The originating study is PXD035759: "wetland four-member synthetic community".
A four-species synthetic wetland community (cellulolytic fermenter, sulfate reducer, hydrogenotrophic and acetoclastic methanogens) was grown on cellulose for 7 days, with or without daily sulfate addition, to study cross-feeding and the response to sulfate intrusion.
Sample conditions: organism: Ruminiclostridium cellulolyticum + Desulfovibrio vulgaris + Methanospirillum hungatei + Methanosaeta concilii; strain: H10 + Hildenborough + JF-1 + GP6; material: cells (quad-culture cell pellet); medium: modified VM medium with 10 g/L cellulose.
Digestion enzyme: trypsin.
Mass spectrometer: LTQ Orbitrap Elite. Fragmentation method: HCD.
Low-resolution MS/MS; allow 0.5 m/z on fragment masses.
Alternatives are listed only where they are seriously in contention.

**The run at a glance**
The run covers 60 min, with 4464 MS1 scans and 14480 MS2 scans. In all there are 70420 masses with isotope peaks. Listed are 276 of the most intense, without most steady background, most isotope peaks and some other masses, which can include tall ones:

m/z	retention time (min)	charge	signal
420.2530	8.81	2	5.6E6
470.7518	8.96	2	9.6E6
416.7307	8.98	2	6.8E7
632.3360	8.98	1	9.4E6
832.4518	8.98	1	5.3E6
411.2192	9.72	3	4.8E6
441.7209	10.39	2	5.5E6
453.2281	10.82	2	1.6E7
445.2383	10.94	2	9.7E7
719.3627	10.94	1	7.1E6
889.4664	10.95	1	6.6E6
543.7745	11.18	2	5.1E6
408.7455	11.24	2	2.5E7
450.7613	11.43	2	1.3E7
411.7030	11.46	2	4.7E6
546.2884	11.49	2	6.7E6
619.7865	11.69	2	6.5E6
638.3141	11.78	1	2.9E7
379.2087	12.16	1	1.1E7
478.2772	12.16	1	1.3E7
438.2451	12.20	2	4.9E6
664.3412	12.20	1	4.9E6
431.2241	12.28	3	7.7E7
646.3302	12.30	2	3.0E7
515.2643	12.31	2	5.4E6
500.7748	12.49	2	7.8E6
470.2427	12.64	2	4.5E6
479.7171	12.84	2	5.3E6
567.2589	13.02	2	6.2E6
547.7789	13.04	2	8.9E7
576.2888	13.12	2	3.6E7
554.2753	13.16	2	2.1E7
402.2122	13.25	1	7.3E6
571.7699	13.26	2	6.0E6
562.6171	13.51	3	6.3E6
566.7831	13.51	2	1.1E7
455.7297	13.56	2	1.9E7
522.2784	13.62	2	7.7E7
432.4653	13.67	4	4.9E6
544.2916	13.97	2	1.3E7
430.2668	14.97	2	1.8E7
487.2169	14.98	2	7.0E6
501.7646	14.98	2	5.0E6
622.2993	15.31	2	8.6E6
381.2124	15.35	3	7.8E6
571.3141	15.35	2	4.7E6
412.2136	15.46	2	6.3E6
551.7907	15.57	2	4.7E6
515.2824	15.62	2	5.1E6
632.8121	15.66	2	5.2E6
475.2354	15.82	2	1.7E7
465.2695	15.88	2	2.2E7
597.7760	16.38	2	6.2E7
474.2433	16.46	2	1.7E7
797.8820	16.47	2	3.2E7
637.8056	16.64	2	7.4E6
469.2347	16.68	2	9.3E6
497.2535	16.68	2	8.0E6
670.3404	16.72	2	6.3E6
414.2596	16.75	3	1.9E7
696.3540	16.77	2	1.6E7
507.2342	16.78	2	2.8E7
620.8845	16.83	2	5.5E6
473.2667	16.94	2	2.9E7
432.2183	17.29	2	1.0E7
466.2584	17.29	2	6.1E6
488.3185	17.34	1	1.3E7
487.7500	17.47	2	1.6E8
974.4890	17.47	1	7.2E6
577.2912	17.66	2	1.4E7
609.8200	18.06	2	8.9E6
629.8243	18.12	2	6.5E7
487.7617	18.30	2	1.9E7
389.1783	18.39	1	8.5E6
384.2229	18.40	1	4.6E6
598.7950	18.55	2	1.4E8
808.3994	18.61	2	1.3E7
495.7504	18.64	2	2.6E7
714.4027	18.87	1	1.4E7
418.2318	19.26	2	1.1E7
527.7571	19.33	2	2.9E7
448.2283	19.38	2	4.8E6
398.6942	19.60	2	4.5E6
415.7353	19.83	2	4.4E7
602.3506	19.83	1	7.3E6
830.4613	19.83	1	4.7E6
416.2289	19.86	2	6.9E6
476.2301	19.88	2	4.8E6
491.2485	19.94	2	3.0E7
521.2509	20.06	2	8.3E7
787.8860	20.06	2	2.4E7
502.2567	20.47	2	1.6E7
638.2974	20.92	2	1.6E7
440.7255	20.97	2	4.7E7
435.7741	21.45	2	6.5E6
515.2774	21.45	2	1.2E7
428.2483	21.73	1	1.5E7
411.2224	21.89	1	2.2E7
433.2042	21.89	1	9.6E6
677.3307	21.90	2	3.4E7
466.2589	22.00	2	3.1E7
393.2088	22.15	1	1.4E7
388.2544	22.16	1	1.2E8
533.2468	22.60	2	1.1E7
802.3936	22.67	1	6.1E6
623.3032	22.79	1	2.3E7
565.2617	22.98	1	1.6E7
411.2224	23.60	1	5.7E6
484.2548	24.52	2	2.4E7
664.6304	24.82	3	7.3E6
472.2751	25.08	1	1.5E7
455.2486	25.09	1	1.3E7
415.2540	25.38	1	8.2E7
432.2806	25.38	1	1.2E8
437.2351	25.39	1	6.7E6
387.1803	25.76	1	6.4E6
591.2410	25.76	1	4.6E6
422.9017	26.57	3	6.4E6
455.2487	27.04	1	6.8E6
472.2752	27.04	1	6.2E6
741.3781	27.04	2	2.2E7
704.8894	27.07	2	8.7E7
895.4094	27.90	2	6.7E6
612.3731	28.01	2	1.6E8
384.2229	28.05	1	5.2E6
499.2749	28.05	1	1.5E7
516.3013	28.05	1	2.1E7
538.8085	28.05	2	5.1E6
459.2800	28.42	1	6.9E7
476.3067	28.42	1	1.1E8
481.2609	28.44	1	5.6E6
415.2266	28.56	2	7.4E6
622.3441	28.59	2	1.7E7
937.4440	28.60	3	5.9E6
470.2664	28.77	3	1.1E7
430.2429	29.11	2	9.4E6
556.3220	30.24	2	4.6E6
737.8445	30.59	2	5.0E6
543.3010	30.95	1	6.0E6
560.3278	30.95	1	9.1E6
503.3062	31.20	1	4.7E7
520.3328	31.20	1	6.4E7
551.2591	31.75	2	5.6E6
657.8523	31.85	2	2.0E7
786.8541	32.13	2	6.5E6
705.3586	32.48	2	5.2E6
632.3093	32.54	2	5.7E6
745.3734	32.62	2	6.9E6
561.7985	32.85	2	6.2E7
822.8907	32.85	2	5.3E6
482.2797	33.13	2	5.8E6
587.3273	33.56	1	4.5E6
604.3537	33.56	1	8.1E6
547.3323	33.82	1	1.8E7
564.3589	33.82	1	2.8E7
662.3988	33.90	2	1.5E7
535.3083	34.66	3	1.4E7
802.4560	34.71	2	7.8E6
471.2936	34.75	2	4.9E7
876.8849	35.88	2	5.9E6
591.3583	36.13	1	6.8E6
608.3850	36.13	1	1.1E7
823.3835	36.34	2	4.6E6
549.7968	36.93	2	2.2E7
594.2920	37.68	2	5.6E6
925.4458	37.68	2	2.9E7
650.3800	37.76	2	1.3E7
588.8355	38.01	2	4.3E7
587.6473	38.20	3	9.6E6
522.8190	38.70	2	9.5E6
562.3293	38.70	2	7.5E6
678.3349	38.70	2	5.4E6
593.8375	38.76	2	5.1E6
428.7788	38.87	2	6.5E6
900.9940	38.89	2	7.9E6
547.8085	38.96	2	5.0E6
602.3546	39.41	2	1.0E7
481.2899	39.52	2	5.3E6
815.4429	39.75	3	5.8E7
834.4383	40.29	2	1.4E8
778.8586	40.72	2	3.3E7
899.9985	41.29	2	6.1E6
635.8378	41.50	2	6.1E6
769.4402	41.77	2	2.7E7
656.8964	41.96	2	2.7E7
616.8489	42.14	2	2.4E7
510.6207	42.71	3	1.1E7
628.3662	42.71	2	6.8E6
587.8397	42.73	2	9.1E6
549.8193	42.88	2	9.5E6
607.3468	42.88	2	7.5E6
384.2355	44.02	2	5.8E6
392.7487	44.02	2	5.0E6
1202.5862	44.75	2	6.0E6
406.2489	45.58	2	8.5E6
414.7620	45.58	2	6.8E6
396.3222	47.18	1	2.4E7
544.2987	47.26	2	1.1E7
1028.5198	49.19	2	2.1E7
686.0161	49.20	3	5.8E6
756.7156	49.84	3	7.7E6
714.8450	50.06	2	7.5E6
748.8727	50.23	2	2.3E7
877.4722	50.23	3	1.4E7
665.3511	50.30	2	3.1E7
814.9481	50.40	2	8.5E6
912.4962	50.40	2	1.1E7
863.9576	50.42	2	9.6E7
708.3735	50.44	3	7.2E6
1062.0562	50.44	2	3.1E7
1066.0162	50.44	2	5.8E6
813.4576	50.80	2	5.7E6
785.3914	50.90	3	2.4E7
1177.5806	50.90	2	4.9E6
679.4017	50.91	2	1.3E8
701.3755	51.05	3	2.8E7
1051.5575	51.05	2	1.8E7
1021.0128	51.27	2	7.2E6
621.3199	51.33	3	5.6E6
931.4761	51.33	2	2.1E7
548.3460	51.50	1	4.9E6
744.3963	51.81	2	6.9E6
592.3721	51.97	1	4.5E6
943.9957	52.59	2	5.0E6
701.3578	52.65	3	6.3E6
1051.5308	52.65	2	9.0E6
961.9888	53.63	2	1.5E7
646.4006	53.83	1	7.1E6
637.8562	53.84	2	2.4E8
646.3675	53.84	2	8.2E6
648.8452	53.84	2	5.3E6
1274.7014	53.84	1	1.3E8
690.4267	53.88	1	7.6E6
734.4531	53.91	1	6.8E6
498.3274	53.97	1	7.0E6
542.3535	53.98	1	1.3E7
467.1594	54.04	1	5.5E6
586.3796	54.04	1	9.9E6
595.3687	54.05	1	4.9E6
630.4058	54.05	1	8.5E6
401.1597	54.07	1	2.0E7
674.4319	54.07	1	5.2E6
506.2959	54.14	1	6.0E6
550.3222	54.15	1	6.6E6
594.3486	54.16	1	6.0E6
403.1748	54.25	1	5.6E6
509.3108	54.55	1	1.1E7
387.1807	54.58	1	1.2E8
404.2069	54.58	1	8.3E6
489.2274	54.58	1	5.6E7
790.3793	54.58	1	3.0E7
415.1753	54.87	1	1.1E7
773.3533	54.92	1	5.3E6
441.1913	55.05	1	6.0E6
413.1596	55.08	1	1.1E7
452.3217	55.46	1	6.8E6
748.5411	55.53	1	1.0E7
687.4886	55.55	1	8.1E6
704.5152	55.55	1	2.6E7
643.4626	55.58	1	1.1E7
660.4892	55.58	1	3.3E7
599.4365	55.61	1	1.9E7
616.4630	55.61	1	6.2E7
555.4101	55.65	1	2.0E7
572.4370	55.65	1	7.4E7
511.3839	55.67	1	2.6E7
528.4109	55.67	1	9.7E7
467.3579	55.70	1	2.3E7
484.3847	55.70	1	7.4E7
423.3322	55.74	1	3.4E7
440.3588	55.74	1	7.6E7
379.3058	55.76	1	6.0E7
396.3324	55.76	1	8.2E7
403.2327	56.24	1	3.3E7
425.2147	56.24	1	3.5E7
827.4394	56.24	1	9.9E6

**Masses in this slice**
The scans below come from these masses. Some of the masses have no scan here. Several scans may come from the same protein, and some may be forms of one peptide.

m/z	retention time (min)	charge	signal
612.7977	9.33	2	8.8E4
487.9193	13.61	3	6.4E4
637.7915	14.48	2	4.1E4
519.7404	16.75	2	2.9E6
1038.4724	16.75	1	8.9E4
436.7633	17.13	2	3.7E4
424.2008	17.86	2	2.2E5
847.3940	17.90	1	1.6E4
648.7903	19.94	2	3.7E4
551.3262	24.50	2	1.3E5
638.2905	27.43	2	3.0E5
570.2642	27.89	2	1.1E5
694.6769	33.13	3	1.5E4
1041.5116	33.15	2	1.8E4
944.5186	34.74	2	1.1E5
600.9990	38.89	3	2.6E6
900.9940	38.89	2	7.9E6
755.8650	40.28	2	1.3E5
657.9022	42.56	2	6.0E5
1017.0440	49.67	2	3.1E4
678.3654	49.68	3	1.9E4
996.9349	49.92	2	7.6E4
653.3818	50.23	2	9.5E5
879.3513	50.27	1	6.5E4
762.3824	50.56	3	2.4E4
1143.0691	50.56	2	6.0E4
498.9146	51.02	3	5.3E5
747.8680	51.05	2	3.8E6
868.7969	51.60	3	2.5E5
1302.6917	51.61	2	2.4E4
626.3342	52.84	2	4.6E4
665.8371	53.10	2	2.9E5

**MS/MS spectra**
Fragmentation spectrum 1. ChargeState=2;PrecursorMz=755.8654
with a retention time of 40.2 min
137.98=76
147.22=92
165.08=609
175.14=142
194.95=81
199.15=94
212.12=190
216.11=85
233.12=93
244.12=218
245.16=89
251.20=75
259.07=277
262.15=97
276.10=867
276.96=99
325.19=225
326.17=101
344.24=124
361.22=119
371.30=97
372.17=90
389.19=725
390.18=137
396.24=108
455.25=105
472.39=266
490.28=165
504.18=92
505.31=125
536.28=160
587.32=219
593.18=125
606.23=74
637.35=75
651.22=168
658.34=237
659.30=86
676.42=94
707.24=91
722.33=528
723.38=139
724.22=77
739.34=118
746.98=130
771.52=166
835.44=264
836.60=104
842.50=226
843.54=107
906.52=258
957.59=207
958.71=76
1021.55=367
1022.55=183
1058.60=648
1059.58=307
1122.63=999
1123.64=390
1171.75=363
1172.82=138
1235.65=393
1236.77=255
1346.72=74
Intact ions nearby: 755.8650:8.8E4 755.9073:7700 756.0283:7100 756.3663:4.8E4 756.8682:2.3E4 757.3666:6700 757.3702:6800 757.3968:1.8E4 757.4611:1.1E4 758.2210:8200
Best hit: M[Oxidation]QITDAIADM[Oxidation]LTR (near certain)
Source protein: Small ribosomal subunit protein uS8 (rpsH, B8I7Z3)
Annotation: 175.14 [y1] | 536.28 [y4] | 651.22 [y5] | 722.33 [y6] | 835.44 [y7] | 906.52 [y8] | 1021.55 [y9] | 1122.63 [y10] | 1235.65 [y11] | 490.28 [b4] | 676.42 [b6] | 1346.72 [y12-NH3] | 259.07 [b2-NH3] | 587.32 [b5-H2O] | 658.34 [b6-H2O] | 842.50 [b8-H2O] | 361.22 [a3] | 276.10 [b2 or y2] | 371.30 [y3-H2O or b3-H2O] | 389.19 [b3 or y3] | 746.98 [precursor-H2O^2] | 723.38 [y6 M+1] | 836.60 [y7 M+1] | 843.54 [b8-H2O M+1] | 1022.55 [y9 M+1] | 1123.64 [y10 M+1] | 1236.77 [y11 M+1]

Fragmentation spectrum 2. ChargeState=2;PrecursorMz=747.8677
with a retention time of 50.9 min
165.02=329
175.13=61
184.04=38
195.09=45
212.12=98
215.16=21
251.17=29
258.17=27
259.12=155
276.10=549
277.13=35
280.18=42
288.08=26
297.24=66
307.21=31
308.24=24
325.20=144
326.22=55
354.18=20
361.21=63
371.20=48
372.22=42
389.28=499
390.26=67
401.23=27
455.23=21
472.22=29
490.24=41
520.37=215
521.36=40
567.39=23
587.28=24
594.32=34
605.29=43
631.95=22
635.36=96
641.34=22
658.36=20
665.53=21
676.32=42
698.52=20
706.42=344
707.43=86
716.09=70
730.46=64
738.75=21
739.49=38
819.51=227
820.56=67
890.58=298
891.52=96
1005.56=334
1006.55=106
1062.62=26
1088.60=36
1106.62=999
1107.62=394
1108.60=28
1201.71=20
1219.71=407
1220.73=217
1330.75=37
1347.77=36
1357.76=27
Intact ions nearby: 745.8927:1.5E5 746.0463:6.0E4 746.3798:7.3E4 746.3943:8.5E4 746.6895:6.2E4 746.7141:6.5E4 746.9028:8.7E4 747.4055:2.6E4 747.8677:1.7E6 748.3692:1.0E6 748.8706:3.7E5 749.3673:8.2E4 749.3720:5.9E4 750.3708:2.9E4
Compared with scan 1, this peptide measures about 16.00 Da lighter. Recurring here: that scan's b4, b6 and y1. Shifted by that mass: that scan's y4 to 520.37, y5 to 635.36, y6 to 706.42, y7 to 819.51, y8 to 890.58.
Best hit: M[Oxidation]QITDAIADMLTR (near certain)
Source protein: Small ribosomal subunit protein uS8 (rpsH, B8I7Z3)
Annotation: 175.13 [y1] | 520.37 [y4] | 635.36 [y5] | 706.42 [y6] | 819.51 [y7] | 890.58 [y8] | 1005.56 [y9] | 1106.62 [y10] | 1219.71 [y11] | 1347.77 [y12] | 490.24 [b4] | 605.29 [b5] | 676.32 [b6] | 1330.75 [y12-NH3] | 258.17 [b2-H2O] | 259.12 [b2-NH3] | 371.20 [b3-H2O] | 472.22 [b4-H2O] | 587.28 [b5-H2O] | 658.36 [b6-H2O] | 361.21 [a3] | 276.10 [b2 or y2] | 389.28 [y3 or b3] | 521.36 [y4 M+1] | 707.43 [y6 M+1] | 820.56 [y7 M+1] | 891.52 [y8 M+1] | 1006.55 [y9 M+1] | 1107.62 [y10 M+1] | 1220.73 [y11 M+1]

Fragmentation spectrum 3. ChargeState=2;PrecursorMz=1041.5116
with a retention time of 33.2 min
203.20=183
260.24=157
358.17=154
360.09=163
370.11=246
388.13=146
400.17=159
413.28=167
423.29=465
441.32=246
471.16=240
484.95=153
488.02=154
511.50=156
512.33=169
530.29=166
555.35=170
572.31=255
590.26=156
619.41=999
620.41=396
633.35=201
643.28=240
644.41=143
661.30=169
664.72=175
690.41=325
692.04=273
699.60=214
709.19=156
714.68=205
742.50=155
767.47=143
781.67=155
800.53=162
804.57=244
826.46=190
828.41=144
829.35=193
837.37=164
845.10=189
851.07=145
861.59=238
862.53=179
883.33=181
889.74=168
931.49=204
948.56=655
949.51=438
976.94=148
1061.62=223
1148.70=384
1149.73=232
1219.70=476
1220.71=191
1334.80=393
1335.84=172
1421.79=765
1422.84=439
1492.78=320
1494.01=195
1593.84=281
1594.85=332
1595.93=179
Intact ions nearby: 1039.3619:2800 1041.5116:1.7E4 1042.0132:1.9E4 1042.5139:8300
Best hit: AMTGGATASDASISGNAPVYLK (near certain)
Source protein: cellulase (Ccel_2442, B8I606)
Annotation: 260.24 [y2] | 423.29 [y3] | 619.41 [y5] | 690.41 [y6] | 804.57 [y7] | 948.56 [y9] | 1061.62 [y10] | 1148.70 [y11] | 1219.70 [y12] | 1334.80 [y13] | 1421.79 [y14] | 1492.78 [y15] | 1593.84 [y16] | 203.20 [b2] | 590.26 [b7] | 661.30 [b8] | 400.17 [b5-H2O] | 471.16 [b6-H2O] | 572.31 [b7-H2O] | 643.28 [b8-H2O] | 633.35 [a8] | 861.59 [y8 or y18^2] | 931.49 [y9-NH3 or y20-H2O^2] | 620.41 [y5 M+1] | 949.51 [y9 M+1] | 1149.73 [y11 M+1] | 1220.71 [y12 M+1] | 1335.84 [y13 M+1] | 1422.84 [y14 M+1] | 1594.85 [y16 M+1]

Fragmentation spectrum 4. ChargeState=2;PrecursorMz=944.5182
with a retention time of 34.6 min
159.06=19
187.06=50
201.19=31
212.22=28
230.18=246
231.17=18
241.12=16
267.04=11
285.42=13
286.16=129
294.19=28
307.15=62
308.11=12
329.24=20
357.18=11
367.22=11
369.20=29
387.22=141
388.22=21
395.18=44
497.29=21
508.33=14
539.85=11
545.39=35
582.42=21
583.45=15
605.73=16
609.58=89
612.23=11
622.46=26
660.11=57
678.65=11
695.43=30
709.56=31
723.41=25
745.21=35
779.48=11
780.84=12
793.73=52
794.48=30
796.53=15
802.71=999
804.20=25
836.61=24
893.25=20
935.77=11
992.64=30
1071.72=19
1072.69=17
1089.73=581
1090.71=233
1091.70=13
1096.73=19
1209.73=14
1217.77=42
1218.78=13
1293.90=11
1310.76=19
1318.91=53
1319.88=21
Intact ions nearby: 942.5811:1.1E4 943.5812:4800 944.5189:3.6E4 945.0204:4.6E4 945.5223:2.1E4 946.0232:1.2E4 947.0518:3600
Best hit: no peptide assigned

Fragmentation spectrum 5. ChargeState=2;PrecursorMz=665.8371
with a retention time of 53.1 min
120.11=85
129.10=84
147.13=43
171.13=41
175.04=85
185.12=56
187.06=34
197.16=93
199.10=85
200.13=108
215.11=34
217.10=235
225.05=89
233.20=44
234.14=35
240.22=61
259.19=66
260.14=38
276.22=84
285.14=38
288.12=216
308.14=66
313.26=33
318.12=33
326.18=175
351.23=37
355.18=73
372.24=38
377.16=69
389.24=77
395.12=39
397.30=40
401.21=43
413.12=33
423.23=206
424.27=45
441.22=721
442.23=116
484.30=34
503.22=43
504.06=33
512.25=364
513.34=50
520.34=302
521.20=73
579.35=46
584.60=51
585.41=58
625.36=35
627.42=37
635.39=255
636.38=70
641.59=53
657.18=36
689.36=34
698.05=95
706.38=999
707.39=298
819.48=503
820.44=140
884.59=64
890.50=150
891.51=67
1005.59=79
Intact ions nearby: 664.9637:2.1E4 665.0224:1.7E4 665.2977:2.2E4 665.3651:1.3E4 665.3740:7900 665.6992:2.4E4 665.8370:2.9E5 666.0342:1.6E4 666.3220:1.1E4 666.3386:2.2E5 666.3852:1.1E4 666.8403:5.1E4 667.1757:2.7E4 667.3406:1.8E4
Against scan 2, this peptide measures about 164.06 Da lighter. Recurring here: scan 2's y1, y4, y5, y6, y7, y8 and y9. Moved by the same mass: scan 2's b4 to 326.18 (b3 here), b5 to 441.22 (b4 here), b6 to 512.25 (b5 here).
Best hit: [Gln->pyro-Glu]-QITDAIADMLTR (near certain)
Source protein: Small ribosomal subunit protein uS8 (rpsH, B8I7Z3)
Annotation: 175.04 [y1] | 276.22 [y2] | 389.24 [y3] | 520.34 [y4] | 635.39 [y5] | 706.38 [y6] | 819.48 [y7] | 890.50 [y8] | 1005.59 [y9] | 225.05 [b2] | 326.18 [b3] | 441.22 [b4] | 512.25 [b5] | 625.36 [b6] | 259.19 [y2-NH3] | 372.24 [y3-NH3] | 689.36 [y6-NH3] | 308.14 [b3-H2O] | 423.23 [b4-H2O] | 197.16 [a2] | 484.30 [a5] | 442.23 [b4 M+1] | 513.34 [b5 M+1] | 521.20 [y4 M+1] | 636.38 [y5 M+1] | 707.39 [y6 M+1] | 820.44 [y7 M+1] | 891.51 [y8 M+1]

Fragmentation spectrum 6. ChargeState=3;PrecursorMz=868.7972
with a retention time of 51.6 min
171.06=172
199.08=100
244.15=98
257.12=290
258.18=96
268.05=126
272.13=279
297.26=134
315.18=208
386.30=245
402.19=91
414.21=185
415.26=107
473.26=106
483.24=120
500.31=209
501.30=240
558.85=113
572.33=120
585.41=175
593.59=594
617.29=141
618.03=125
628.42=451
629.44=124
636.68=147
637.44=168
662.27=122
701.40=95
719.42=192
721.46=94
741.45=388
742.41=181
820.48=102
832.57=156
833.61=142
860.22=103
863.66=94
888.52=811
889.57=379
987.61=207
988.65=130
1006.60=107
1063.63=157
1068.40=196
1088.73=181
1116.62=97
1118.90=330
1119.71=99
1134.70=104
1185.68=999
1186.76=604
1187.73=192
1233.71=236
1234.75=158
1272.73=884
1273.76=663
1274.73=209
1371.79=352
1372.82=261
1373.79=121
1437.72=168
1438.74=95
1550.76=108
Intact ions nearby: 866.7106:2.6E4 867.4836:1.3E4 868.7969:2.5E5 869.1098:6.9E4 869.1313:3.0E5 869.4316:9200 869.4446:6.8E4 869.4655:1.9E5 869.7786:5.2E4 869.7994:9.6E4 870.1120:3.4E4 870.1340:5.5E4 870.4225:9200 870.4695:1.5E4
Best hit: AVSGVSAFLTSNVVSPTVFLQNNPR (near certain)
Source protein: Uncharacterized protein (Ccel_0402, B8I5X0)
Annotation: 272.13 [y2] | 386.30 [y3] | 500.31 [y4] | 628.42 [y5] | 741.45 [y6] | 888.52 [y7] | 987.61 [y8] | 1088.73 [y9] | 1185.68 [y10] | 593.59 [y10^2] | 1272.73 [y11] | 1371.79 [y12] | 171.06 [b2] | 315.18 [b4] | 414.21 [b5] | 501.30 [b6] | 572.33 [b7] | 719.42 [b8] | 832.57 [b9] | 1134.70 [b12] | 1233.71 [b13] | 617.29 [b13^2] | 297.26 [b4-H2O] | 1116.62 [b12-H2O] | 558.85 [b12-H2O^2] | 483.24 [y4-NH3 or b6-H2O] | 701.40 [b8-H2O or b15-H2O^2] | 629.44 [y5 M+1] | 742.41 [y6 M+1] | 889.57 [y7 M+1] | 988.65 [y8 M+1] | 1186.76 [y10 M+1] | 1234.75 [b13 M+1] | 1273.76 [y11 M+1] | 1372.82 [y12 M+1]

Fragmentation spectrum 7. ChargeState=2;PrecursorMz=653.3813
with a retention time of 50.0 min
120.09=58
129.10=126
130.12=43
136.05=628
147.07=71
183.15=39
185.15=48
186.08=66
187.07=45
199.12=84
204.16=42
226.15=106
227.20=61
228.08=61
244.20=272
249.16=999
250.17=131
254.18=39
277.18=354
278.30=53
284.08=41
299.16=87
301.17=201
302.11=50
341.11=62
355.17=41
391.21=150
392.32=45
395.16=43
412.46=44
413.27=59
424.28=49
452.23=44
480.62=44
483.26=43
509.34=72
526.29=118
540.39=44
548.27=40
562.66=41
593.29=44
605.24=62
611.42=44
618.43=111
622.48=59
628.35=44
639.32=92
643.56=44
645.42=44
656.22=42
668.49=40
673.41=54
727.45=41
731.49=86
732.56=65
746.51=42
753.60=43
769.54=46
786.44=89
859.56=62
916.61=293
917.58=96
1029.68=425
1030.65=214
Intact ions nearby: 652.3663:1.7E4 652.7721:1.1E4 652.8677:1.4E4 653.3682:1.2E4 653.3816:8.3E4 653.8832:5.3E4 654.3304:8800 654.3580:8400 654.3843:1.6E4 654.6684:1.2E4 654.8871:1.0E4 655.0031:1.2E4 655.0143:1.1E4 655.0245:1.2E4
Best hit: YILGQINIFPK (near certain)
Source protein: cellulase (Ccel_2442, B8I606)
Annotation: 147.07 [y1] | 244.20 [y2] | 391.21 [y3] | 618.43 [y5] | 731.49 [y6] | 859.56 [y7] | 916.61 [y8] | 1029.68 [y9] | 277.18 [b2] | 129.10 [y1-H2O] | 226.15 [y2-H2O] | 249.16 [a2] | 120.09 [imm. F] | 392.32 [y3 M+1] | 917.58 [y8 M+1] | 1030.65 [y9 M+1]

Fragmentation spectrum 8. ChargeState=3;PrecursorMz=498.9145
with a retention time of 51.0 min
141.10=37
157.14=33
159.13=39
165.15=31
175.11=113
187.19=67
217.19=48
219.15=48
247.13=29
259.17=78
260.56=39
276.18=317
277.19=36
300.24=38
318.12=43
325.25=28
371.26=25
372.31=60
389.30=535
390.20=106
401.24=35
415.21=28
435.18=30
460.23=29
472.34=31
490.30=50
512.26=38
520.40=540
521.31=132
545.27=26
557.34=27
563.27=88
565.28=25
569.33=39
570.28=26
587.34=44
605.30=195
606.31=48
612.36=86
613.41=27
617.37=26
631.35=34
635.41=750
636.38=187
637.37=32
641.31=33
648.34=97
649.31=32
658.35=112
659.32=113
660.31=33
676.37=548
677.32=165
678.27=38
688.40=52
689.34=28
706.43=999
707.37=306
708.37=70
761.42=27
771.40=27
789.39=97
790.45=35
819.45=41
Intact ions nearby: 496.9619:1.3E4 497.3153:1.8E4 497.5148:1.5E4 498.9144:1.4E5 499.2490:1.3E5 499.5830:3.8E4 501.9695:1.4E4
The same neutral mass as scan 2, in a different charge state and at about the same time. Shared peaks include that scan's b4, b5, b6, y1, y4, y5, y6 and y7.
Best hit: M[Oxidation]QITDAIADMLTR (near certain)
Source protein: Small ribosomal subunit protein uS8 (rpsH, B8I7Z3)
Annotation: 175.11 [y1] | 389.30 [y3] | 520.40 [y4] | 635.41 [y5] | 706.43 [y6] | 819.45 [y7] | 490.30 [b4] | 605.30 [b5] | 676.37 [b6] | 789.39 [b7] | 157.14 [y1-H2O] | 617.37 [y5-H2O] | 587.34 [b5-H2O] | 658.35 [b6-H2O] | 659.32 [b6-NH3] | 771.40 [b7-H2O] | 648.34 [a6] | 276.18 [y2 or b2] | 390.20 [y3 M+1] | 521.31 [y4 M+1] | 606.31 [b5 M+1] | 636.38 [y5 M+1] | 660.31 [b6-NH3 M+1] | 677.32 [b6 M+1] | 707.37 [y6 M+1] | 790.45 [b7 M+1]

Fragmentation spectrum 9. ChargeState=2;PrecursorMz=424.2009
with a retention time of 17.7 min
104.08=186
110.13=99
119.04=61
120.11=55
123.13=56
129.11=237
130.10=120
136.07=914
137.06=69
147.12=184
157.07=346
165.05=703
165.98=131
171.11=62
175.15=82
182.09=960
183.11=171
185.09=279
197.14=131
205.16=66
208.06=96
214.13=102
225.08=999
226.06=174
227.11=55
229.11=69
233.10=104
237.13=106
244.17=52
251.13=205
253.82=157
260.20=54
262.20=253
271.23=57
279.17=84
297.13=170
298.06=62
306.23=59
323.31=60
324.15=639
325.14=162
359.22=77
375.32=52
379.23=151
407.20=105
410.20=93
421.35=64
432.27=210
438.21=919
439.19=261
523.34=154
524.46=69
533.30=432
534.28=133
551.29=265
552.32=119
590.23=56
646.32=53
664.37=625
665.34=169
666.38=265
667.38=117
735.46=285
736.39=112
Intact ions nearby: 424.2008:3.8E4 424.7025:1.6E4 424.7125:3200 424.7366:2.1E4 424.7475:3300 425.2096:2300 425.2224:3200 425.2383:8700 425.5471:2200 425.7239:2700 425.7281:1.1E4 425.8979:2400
Best hit: SHVNIDY (near certain)
Source protein: Uncharacterized protein (Ccel_0402, B8I5X0)
Annotation: 182.09 [y1] | 297.13 [y2] | 410.20 [y3] | 225.08 [b2] | 324.15 [b3] | 438.21 [b4] | 551.29 [b5] | 666.38 [b6] | 306.23 [b3-H2O] | 533.30 [b5-H2O] | 197.14 [a2] | 523.34 [a5] | 110.13 [imm. H] | 136.07 [imm. Y] | 439.19 [b4 M+1] | 552.32 [b5 M+1] | 667.38 [b6 M+1]

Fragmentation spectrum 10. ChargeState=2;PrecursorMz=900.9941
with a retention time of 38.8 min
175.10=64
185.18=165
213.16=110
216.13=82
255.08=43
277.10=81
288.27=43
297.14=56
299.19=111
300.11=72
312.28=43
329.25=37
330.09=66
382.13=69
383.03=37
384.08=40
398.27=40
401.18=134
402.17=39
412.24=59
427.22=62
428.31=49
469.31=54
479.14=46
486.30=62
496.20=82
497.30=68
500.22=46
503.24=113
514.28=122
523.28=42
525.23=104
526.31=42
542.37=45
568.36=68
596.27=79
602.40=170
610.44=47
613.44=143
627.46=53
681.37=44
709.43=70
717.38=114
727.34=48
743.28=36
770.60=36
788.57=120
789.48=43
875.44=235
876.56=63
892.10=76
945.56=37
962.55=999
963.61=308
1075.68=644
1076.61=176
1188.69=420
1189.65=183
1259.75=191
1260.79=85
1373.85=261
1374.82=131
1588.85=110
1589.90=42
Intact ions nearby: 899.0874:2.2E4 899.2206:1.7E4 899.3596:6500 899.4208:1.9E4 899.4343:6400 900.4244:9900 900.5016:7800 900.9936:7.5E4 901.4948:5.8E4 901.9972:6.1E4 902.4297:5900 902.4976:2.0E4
Best hit: IVSQNALISSADVTNIR (near certain)
Source protein: cellulase (Ccel_2442, B8I606)
Annotation: 175.10 [y1] | 288.27 [y2] | 503.24 [y4] | 602.40 [y5] | 717.38 [y6] | 788.57 [y7] | 875.44 [y8] | 962.55 [y9] | 1075.68 [y10] | 1188.69 [y11] | 1259.75 [y12] | 1373.85 [y13] | 1588.85 [y15] | 213.16 [b2] | 542.37 [b5] | 613.44 [b6] | 486.30 [y4-NH3] | 770.60 [y7-H2O] | 945.56 [y9-NH3] | 525.23 [b5-NH3] | 596.27 [b6-NH3] | 709.43 [b7-NH3] | 185.18 [a2] | 514.28 [a5] | 892.10 [precursor-H2O^2] | 526.31 [b5-NH3 M+1] | 789.48 [y7 M+1] | 876.56 [y8 M+1] | 963.61 [y9 M+1] | 1076.61 [y10 M+1] | 1189.65 [y11 M+1] | 1260.79 [y12 M+1] | 1374.82 [y13 M+1] | 1589.90 [y15 M+1]

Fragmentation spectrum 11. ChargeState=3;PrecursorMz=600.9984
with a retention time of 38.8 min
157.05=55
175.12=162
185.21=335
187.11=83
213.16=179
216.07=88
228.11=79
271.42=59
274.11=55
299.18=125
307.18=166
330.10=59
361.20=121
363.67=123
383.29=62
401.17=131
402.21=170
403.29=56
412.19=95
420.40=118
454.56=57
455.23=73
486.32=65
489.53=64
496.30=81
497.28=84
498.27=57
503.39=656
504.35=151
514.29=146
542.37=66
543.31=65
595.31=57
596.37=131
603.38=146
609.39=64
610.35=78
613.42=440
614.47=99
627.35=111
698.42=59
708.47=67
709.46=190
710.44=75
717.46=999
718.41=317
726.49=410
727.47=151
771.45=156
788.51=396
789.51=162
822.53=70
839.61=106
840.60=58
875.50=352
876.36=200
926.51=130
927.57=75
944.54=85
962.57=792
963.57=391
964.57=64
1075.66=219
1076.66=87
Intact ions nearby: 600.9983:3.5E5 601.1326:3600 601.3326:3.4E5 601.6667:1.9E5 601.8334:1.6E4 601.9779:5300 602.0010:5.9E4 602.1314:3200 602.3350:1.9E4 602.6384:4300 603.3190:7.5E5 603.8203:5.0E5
Same neutral mass as scan 10, in a different charge state and at about the same time. Shared peaks include scan 10's b6, y1, y4, y6, y7, y8, y9 and y10.
Best hit: IVSQNALISSADVTNIR (near certain)
Source protein: cellulase (Ccel_2442, B8I606)
Annotation: 175.12 [y1] | 402.21 [y3] | 503.39 [y4] | 717.46 [y6] | 788.51 [y7] | 875.50 [y8] | 962.57 [y9] | 1075.66 [y10] | 213.16 [b2] | 542.37 [b5] | 613.42 [b6] | 726.49 [b7] | 839.61 [b8] | 420.40 [b8^2] | 926.51 [b9] | 486.32 [y4-NH3] | 771.45 [y7-NH3] | 944.54 [y9-H2O] | 596.37 [b6-NH3] | 708.47 [b7-H2O] | 709.46 [b7-NH3] | 822.53 [b8-NH3] | 185.21 [a2] | 403.29 [y3 M+1] | 504.35 [y4 M+1] | 614.47 [b6 M+1] | 710.44 [b7-NH3 M+1] | 718.41 [y6 M+1] | 727.47 [b7 M+1] | 789.51 [y7 M+1] | 840.60 [b8 M+1] | 876.36 [y8 M+1] | 927.57 [b9 M+1] | 963.57 [y9 M+1] | 1076.66 [y10 M+1]

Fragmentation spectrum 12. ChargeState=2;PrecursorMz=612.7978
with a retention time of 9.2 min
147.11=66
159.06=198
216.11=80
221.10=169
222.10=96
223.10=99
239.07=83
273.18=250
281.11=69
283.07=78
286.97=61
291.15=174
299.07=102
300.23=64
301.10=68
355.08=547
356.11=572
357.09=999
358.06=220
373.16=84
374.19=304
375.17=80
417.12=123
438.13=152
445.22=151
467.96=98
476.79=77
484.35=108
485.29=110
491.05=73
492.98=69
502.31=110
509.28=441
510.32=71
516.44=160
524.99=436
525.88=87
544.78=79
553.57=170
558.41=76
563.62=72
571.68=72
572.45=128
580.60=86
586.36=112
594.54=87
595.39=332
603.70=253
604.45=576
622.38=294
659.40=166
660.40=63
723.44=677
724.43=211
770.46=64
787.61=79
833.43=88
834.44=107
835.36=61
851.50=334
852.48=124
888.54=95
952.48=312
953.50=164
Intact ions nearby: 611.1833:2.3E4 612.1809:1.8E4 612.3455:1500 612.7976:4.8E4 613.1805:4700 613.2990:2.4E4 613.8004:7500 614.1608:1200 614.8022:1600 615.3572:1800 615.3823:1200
Best hit: TGNTQTIAM[Oxidation]GSK (near certain)
Source protein: cellulase (Ccel_2442, B8I606)
Annotation: 147.11 [y1] | 291.15 [y3] | 438.13 [y4] | 509.28 [y5] | 622.38 [y6] | 723.44 [y7] | 851.50 [y8] | 952.48 [y9] | 476.79 [y9^2] | 159.06 [b2] | 273.18 [b3] | 374.19 [b4] | 502.31 [b5] | 787.61 [b8] | 833.43 [y8-H2O] | 834.44 [y8-NH3] | 356.11 [b4-H2O] | 357.09 [b4-NH3] | 484.35 [b5-H2O] | 485.29 [b5-NH3] | 586.36 [b6-NH3] | 770.46 [b8-NH3] | 603.70 [precursor-H2O^2] | 358.06 [b4-NH3 M+1] | 375.17 [b4 M+1] | 510.32 [y5 M+1] | 724.43 [y7 M+1] | 835.36 [y8-NH3 M+1] | 852.48 [y8 M+1] | 953.50 [y9 M+1]

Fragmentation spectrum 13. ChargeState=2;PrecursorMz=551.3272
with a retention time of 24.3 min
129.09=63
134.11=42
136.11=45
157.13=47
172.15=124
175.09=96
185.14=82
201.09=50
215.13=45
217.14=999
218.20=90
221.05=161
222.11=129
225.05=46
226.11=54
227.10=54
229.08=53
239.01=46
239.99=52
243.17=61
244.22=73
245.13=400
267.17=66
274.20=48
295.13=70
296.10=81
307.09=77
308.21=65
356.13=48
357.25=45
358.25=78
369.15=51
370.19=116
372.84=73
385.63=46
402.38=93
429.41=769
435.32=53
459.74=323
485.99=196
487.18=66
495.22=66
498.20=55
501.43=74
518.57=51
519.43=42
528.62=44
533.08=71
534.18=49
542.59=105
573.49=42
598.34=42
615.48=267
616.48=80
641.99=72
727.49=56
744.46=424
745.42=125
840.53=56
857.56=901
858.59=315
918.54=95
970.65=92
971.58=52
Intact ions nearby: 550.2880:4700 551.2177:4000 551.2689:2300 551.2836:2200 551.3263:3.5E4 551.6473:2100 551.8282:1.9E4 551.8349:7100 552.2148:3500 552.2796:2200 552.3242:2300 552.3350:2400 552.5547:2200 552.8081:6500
Best hit: MILENVKVR (near certain)
Source protein: Uncharacterized protein (Ccel_0402, B8I5X0)
Annotation: 175.09 [y1] | 274.20 [y2] | 402.38 [y3] | 501.43 [y4] | 615.48 [y5] | 744.46 [y6] | 372.84 [y6^2] | 857.56 [y7] | 429.41 [y7^2] | 970.65 [y8] | 485.99 [y8^2] | 245.13 [b2] | 358.25 [b3] | 157.13 [y1-H2O] | 598.34 [y5-NH3] | 727.49 [y6-NH3] | 840.53 [y7-NH3] | 217.14 [a2] | 542.59 [precursor-H2O^2] | 616.48 [y5 M+1] | 745.42 [y6 M+1] | 858.59 [y7 M+1] | 971.58 [y8 M+1]

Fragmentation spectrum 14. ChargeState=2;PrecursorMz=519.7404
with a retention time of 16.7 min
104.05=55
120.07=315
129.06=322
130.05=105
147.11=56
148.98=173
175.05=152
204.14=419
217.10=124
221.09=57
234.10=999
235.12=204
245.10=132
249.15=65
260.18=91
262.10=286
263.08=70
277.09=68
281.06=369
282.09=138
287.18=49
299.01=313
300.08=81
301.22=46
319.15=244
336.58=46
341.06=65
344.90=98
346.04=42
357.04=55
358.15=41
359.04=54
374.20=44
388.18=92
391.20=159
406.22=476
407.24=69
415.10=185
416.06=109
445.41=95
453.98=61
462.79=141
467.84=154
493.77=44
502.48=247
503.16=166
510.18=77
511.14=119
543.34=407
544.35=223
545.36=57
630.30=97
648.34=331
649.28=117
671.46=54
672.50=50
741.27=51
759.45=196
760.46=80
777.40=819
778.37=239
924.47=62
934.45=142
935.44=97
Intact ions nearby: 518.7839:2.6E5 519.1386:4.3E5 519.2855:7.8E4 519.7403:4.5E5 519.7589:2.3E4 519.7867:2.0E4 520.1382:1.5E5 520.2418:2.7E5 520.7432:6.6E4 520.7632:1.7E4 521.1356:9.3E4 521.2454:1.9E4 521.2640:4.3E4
Best hit: NFEEISDGK (near certain)
Source protein: Small ribosomal subunit protein uS8 (rpsH, B8I7Z3)
Annotation: 147.11 [y1] | 204.14 [y2] | 319.15 [y3] | 406.22 [y4] | 260.18 [y5^2] | 648.34 [y6] | 777.40 [y7] | 924.47 [y8] | 462.79 [y8^2] | 262.10 [b2] | 391.20 [b3] | 129.06 [y1-H2O] | 388.18 [y4-H2O] | 630.30 [y6-H2O] | 759.45 [y7-H2O] | 245.10 [b2-NH3] | 374.20 [b3-NH3] | 503.16 [b4-NH3] | 234.10 [a2] | 120.07 [imm. F] | 407.24 [y4 M+1] | 649.28 [y6 M+1] | 760.46 [y7-H2O M+1] | 778.37 [y7 M+1]

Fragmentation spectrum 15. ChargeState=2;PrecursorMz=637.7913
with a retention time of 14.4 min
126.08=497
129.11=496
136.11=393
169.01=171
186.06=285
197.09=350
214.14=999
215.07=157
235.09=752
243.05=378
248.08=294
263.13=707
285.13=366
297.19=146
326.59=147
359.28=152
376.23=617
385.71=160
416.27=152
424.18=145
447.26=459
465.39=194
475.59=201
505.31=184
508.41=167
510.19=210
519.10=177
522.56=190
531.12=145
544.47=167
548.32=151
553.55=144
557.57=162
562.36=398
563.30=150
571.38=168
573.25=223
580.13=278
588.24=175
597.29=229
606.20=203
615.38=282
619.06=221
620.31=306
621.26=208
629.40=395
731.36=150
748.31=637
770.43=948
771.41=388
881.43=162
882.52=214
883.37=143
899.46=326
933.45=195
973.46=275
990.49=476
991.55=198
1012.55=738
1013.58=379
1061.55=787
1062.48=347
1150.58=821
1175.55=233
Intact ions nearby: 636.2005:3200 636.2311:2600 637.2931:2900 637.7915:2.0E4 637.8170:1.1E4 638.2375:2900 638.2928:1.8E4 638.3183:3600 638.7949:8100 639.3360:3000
Best hit: VNAGGQWDAKND (near certain)
Source protein: cellulase (Ccel_2442, B8I606)
Annotation: 248.08 [y2] | 376.23 [y3] | 447.26 [y4] | 562.36 [y5] | 748.31 [y6] | 933.45 [y8] | 990.49 [y9] | 1061.55 [y10] | 1175.55 [y11] | 588.24 [y11^2] | 214.14 [b2] | 285.13 [b3] | 899.46 [b9] | 571.38 [b11^2] | 359.28 [y3-NH3] | 731.36 [y6-NH3] | 973.46 [y9-NH3] | 197.09 [b2-NH3] | 510.19 [b6-NH3] | 881.43 [b9-H2O] | 186.06 [a2] | 563.30 [y5 M+1] | 991.55 [y9 M+1] | 1062.48 [y10 M+1]

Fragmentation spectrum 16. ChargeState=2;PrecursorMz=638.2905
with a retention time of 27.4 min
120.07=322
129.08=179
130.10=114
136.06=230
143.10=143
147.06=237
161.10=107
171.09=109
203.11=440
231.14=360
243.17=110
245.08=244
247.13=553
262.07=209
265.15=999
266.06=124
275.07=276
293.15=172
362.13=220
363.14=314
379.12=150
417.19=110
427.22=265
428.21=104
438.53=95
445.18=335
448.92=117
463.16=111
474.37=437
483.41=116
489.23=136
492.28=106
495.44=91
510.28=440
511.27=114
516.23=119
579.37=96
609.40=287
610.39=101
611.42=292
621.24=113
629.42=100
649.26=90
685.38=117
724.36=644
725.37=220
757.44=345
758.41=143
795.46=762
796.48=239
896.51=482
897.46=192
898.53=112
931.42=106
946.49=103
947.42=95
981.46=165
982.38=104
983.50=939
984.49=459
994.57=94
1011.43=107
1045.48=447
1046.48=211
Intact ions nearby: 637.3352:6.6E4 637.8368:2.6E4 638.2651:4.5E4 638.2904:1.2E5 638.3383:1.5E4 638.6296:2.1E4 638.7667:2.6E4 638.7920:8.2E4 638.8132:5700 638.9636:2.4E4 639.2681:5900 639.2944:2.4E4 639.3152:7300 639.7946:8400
Best hit: EYSTADVFTDK (near certain)
Source protein: cellulase (Ccel_2442, B8I606)
Annotation: 147.06 [y1] | 262.07 [y2] | 363.14 [y3] | 510.28 [y4] | 609.40 [y5] | 724.36 [y6] | 795.46 [y7] | 896.51 [y8] | 448.92 [y8^2] | 983.50 [y9] | 293.15 [b2] | 129.08 [y1-H2O] | 275.07 [b2-H2O] | 362.13 [b3-H2O] | 463.16 [b4-H2O] | 649.26 [b6-H2O] | 265.15 [a2] | 492.28 [y4-H2O or y9^2] | 629.42 [precursor-H2O^2] | 120.07 [imm. F] | 136.06 [imm. Y] | 511.27 [y4 M+1] | 610.39 [y5 M+1] | 725.37 [y6 M+1] | 796.48 [y7 M+1] | 897.46 [y8 M+1] | 984.49 [y9 M+1]

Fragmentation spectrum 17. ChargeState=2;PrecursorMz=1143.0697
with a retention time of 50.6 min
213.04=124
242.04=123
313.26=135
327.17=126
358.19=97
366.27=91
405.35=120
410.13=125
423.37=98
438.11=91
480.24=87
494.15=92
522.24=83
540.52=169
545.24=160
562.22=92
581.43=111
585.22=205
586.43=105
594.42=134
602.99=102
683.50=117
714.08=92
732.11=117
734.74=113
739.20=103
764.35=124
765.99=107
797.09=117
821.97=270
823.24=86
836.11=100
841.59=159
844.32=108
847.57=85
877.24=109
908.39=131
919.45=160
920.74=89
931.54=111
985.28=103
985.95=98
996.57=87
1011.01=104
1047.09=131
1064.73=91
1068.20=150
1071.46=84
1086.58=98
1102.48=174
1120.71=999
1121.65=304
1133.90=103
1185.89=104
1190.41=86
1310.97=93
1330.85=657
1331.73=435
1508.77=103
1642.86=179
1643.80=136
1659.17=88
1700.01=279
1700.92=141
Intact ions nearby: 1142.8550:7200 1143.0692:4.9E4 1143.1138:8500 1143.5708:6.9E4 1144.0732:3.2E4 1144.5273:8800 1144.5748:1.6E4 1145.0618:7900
Best hit: YYTSAGPNTPIPDITLSAFEK (very likely)
Source protein: cellulase (Ccel_1233, B8I0L4)
Annotation: 423.37 [y3] | 494.15 [y4] | 581.43 [y5] | 908.39 [y8] | 1120.71 [y10] | 1330.85 [y12] | 1642.86 [y15] | 821.97 [y15^2] | 1700.01 [y16] | 327.17 [b2] | 405.35 [y3-H2O] | 410.13 [b3-H2O] | 1121.65 [y10 M+1] | 1331.73 [y12 M+1] | 1643.80 [y15 M+1] | 1700.92 [y16 M+1]

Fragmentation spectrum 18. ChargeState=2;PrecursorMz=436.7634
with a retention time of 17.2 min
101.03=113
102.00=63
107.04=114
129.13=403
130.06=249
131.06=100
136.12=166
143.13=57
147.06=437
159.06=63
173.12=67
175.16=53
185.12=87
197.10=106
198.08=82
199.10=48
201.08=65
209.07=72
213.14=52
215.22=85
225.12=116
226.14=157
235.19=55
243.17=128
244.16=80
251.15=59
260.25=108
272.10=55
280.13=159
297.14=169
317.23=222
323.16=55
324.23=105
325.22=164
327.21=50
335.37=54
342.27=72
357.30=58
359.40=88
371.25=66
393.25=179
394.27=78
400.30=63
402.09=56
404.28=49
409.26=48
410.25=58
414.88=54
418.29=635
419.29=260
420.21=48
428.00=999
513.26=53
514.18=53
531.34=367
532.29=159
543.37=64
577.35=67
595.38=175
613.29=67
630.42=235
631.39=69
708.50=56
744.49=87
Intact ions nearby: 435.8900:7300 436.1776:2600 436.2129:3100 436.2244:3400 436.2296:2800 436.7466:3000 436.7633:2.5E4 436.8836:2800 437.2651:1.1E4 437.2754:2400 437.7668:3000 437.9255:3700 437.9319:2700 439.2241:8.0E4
Best hit: QNVITGIK (near certain)
Source protein: Small ribosomal subunit protein uS8 (rpsH, B8I7Z3)
Annotation: 147.06 [y1] | 260.25 [y2] | 317.23 [y3] | 418.29 [y4] | 531.34 [y5] | 630.42 [y6] | 744.49 [y7] | 243.17 [b2] | 342.27 [b3] | 613.29 [b6] | 129.13 [y1-H2O] | 400.30 [y4-H2O] | 513.26 [y5-H2O] | 225.12 [b2-H2O] | 226.14 [b2-NH3] | 324.23 [b3-H2O] | 325.22 [b3-NH3] | 595.38 [b6-H2O] | 708.50 [b7-H2O] | 101.03 [a1] | 215.22 [a2] | 428.00 [precursor-H2O^2] | 532.29 [y5 M+1] | 631.39 [y6 M+1]

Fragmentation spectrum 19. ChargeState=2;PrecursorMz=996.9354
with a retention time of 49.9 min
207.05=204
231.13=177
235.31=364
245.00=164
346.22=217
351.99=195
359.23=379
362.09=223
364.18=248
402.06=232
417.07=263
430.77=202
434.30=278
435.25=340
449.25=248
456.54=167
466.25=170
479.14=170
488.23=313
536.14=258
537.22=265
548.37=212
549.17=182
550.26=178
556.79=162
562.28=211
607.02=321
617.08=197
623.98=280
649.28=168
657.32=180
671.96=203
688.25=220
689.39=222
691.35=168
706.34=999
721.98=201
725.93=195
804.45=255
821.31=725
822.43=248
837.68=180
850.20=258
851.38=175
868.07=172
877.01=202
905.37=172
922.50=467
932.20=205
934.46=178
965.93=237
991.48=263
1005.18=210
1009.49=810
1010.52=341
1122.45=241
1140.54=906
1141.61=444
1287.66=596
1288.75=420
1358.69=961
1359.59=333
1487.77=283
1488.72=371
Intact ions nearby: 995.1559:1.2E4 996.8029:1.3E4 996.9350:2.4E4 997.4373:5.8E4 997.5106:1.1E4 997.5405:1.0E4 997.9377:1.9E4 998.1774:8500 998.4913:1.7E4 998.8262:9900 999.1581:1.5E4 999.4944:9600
Best hit: VGDSFEAFMSTDGTNWTK (near certain)
Source protein: cellulase (Ccel_2442, B8I606)
Annotation: 434.30 [y3] | 548.37 [y4] | 649.28 [y5] | 821.31 [y7] | 922.50 [y8] | 1009.49 [y9] | 1140.54 [y10] | 1287.66 [y11] | 1358.69 [y12] | 1487.77 [y13] | 359.23 [b4] | 231.13 [y2-NH3] | 689.39 [y6-NH3] | 804.45 [y7-NH3] | 905.37 [y8-NH3] | 991.48 [y9-H2O] | 488.23 [b5-H2O] | 706.34 [b7 or y6] | 822.43 [y7 M+1] | 1010.52 [y9 M+1] | 1141.61 [y10 M+1] | 1288.75 [y11 M+1] | 1359.59 [y12 M+1]

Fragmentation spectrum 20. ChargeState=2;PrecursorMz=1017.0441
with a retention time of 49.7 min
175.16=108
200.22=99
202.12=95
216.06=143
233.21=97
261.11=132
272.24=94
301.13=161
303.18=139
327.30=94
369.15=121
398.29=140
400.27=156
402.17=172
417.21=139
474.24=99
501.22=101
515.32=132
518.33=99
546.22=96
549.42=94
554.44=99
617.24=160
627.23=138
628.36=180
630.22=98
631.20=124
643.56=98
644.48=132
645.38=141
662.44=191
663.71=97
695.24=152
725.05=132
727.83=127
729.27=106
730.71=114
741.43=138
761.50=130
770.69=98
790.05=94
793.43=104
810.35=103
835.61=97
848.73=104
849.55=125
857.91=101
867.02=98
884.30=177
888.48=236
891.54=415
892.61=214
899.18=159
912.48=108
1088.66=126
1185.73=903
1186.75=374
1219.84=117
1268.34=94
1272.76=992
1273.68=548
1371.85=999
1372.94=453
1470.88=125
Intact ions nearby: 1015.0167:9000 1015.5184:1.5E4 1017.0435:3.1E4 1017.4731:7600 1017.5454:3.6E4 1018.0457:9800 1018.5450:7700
Compared with scan 6, this peptide measures about 571.30 Da lighter. The peaks in common include scan 6's y2, y5, y6, y7, y9, y10, y11 and y12. Moved by the same mass: scan 6's b9 to 261.11 (b2 here), b13 to 662.44 (b6 here).
Best hit: FLTSNVVSPTVFLQNNPR (near certain)
Source protein: Uncharacterized protein (Ccel_0402, B8I5X0)
Annotation: 175.16 [y1] | 272.24 [y2] | 628.36 [y5] | 741.43 [y6] | 888.48 [y7] | 1088.66 [y9] | 1185.73 [y10] | 1272.76 [y11] | 1371.85 [y12] | 1470.88 [y13] | 261.11 [b2] | 662.44 [b6] | 761.50 [b7] | 644.48 [b6-H2O] | 645.38 [b6-NH3] | 233.21 [a2] | 1186.75 [y10 M+1] | 1273.68 [y11 M+1] | 1372.94 [y12 M+1]

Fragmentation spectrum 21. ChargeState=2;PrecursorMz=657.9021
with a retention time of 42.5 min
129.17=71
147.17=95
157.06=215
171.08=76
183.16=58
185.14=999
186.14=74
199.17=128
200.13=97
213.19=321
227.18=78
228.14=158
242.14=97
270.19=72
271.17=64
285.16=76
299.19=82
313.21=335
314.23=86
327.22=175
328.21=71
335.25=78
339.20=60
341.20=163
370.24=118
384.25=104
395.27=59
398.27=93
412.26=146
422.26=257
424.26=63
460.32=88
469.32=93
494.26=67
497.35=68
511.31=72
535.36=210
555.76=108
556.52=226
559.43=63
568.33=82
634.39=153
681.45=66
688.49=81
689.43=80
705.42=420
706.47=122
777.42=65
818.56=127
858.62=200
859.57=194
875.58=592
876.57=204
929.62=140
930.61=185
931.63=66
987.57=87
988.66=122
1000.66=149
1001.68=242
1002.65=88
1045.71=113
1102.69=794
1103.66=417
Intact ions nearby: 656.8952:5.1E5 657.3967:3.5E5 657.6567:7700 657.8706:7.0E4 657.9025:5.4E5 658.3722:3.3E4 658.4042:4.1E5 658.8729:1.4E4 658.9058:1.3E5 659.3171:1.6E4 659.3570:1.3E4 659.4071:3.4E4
Best hit: VLGGLGIAVISTSK (near certain)
Source protein: Small ribosomal subunit protein uS8 (rpsH, B8I7Z3)
Annotation: 147.17 [y1] | 335.25 [y3] | 535.36 [y5] | 634.39 [y6] | 705.42 [y7] | 818.56 [y8] | 875.58 [y9] | 988.66 [y10] | 1045.71 [y11] | 1102.69 [y12] | 213.19 [b2] | 270.19 [b3] | 327.22 [b4] | 497.35 [b6] | 681.45 [b8] | 129.17 [y1-H2O] | 185.14 [a2] | 242.14 [a3] | 299.19 [a4] | 412.26 [a5] | 469.32 [a6] | 422.26 [y4 or b5-H2O] | 706.47 [y7 M+1] | 876.57 [y9 M+1] | 1103.66 [y12 M+1]

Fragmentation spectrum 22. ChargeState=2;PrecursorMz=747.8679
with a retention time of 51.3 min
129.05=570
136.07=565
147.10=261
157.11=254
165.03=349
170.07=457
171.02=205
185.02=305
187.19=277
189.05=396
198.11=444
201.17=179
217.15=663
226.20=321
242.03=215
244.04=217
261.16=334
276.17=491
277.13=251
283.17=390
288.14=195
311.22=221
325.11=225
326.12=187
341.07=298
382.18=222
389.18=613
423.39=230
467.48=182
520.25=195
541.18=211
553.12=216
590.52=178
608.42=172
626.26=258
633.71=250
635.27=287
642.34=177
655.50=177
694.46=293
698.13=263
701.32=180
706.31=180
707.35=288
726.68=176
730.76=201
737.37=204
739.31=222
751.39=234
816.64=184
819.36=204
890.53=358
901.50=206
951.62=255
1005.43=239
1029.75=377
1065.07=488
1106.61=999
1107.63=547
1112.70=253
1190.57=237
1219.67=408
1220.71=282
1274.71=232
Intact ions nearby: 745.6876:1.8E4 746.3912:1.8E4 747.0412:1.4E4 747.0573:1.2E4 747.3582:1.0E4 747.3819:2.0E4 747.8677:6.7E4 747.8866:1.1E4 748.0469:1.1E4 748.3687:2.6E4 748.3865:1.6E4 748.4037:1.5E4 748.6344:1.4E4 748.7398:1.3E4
The same precursor as scan 2 and at about the same time. Shared peaks include scan 2's y4, y5, y6, y7, y8, y9, y10 and y11.
Best hit: M[Oxidation]QITDAIADMLTR (near certain)
Source protein: Small ribosomal subunit protein uS8 (rpsH, B8I7Z3)
Annotation: 520.25 [y4] | 635.27 [y5] | 706.31 [y6] | 819.36 [y7] | 890.53 [y8] | 1005.43 [y9] | 1106.61 [y10] | 1219.67 [y11] | 389.18 [b3] | 157.11 [y1-H2O] | 276.17 [y2 or b2] | 1107.63 [y10 M+1] | 1220.71 [y11 M+1]

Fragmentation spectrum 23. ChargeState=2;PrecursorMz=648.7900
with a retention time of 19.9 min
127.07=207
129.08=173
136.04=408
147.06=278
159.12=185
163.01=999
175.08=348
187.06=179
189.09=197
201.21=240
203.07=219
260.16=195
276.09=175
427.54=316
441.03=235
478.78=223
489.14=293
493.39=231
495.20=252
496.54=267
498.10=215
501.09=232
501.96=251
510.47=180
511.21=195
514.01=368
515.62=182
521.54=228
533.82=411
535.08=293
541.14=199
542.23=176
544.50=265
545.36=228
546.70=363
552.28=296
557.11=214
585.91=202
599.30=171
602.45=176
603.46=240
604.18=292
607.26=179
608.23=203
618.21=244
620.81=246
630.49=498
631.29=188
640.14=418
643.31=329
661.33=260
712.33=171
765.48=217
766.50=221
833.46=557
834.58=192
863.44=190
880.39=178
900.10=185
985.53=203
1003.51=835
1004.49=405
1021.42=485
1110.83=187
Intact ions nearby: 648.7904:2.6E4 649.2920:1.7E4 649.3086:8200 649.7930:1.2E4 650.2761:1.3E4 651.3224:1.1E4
Against scan 3, this peptide measures about 785.44 Da lighter. Shared peaks include that scan's b2 and b8. Shifted by that mass: scan 3's y9 to 163.01 (y2 here).
Best hit: AMTGGATASDASISG (very likely)
Source protein: cellulase (Ccel_2442, B8I606)
Annotation: 163.01 [y2] | 203.07 [b2] | 489.14 [b6] | 661.33 [b8] | 863.44 [b10] | 1021.42 [b12] | 618.21 [y7-H2O] | 643.31 [b8-H2O] | 175.08 [a2] | 276.09 [y3 or a3] | 640.14 [precursor-H2O^2]

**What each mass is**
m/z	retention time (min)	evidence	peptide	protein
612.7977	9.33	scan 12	TGNTQTIAM[Oxidation]GSK	cellulase (B8I606)
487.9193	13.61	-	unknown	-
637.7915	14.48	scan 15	VNAGGQWDAKND	cellulase (B8I606)
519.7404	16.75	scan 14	NFEEISDGK	rpsH
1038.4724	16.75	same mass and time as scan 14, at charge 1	NFEEISDGK	rpsH
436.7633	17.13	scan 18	QNVITGIK	rpsH
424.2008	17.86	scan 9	SHVNIDY	Uncharacterized protein (B8I5X0)
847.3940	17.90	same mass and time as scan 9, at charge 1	SHVNIDY	Uncharacterized protein (B8I5X0)
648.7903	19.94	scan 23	AMTGGATASDASISG	cellulase (B8I606)
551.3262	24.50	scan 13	MILENVKVR	Uncharacterized protein (B8I5X0)
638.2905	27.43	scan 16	EYSTADVFTDK	cellulase (B8I606)
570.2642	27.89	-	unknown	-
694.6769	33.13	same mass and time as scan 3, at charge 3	AMTGGATASDASISGNAPVYLK	cellulase (B8I606)
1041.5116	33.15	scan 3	AMTGGATASDASISGNAPVYLK	cellulase (B8I606)
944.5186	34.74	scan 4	unknown	-
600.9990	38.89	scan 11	IVSQNALISSADVTNIR	cellulase (B8I606)
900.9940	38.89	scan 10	IVSQNALISSADVTNIR	cellulase (B8I606)
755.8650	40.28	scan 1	M[Oxidation]QITDAIADM[Oxidation]LTR	rpsH
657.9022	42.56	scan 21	VLGGLGIAVISTSK	rpsH
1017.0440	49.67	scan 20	FLTSNVVSPTVFLQNNPR	Uncharacterized protein (B8I5X0)
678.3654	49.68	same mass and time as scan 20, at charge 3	FLTSNVVSPTVFLQNNPR	Uncharacterized protein (B8I5X0)
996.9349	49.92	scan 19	VGDSFEAFMSTDGTNWTK	cellulase (B8I606)
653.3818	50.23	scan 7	YILGQINIFPK	cellulase (B8I606)
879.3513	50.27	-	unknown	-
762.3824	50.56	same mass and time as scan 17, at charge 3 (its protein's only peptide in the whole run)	YYTSAGPNTPIPDITLSAFEK	cellulase (B8I0L4) (rests on one peptide)
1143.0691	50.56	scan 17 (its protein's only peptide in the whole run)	YYTSAGPNTPIPDITLSAFEK	cellulase (B8I0L4) (rests on one peptide)
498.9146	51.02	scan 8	M[Oxidation]QITDAIADMLTR	rpsH
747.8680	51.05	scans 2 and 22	M[Oxidation]QITDAIADMLTR	rpsH
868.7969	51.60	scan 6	AVSGVSAFLTSNVVSPTVFLQNNPR	Uncharacterized protein (B8I5X0)
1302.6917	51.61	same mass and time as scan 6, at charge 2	AVSGVSAFLTSNVVSPTVFLQNNPR	Uncharacterized protein (B8I5X0)
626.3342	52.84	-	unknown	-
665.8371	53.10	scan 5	[Gln->pyro-Glu]-QITDAIADMLTR	rpsH

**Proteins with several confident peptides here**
- Scans 1, 2, 5, 8, 14, 18, 21 and 22: 5 peptides of Small ribosomal subunit protein uS8 (rpsH, B8I7Z3). These scans cover residues 1-13, 48-56, 70-77 and 96-109 of its 131 residues.
- Scans 3, 7, 10, 11, 12, 15, 16, 19 and 23: 8 peptides of cellulase (Ccel_2442, B8I606). These scans cover residues 53-63, 140-161, 165-194, 309-325, 425-436 and 856-866 of its 870 residues.
- Scans 6, 9, 13 and 20: 4 peptides of Uncharacterized protein (Ccel_0402, B8I5X0). These scans cover residues 46-52, 70-94 and 255-263 of its 372 residues.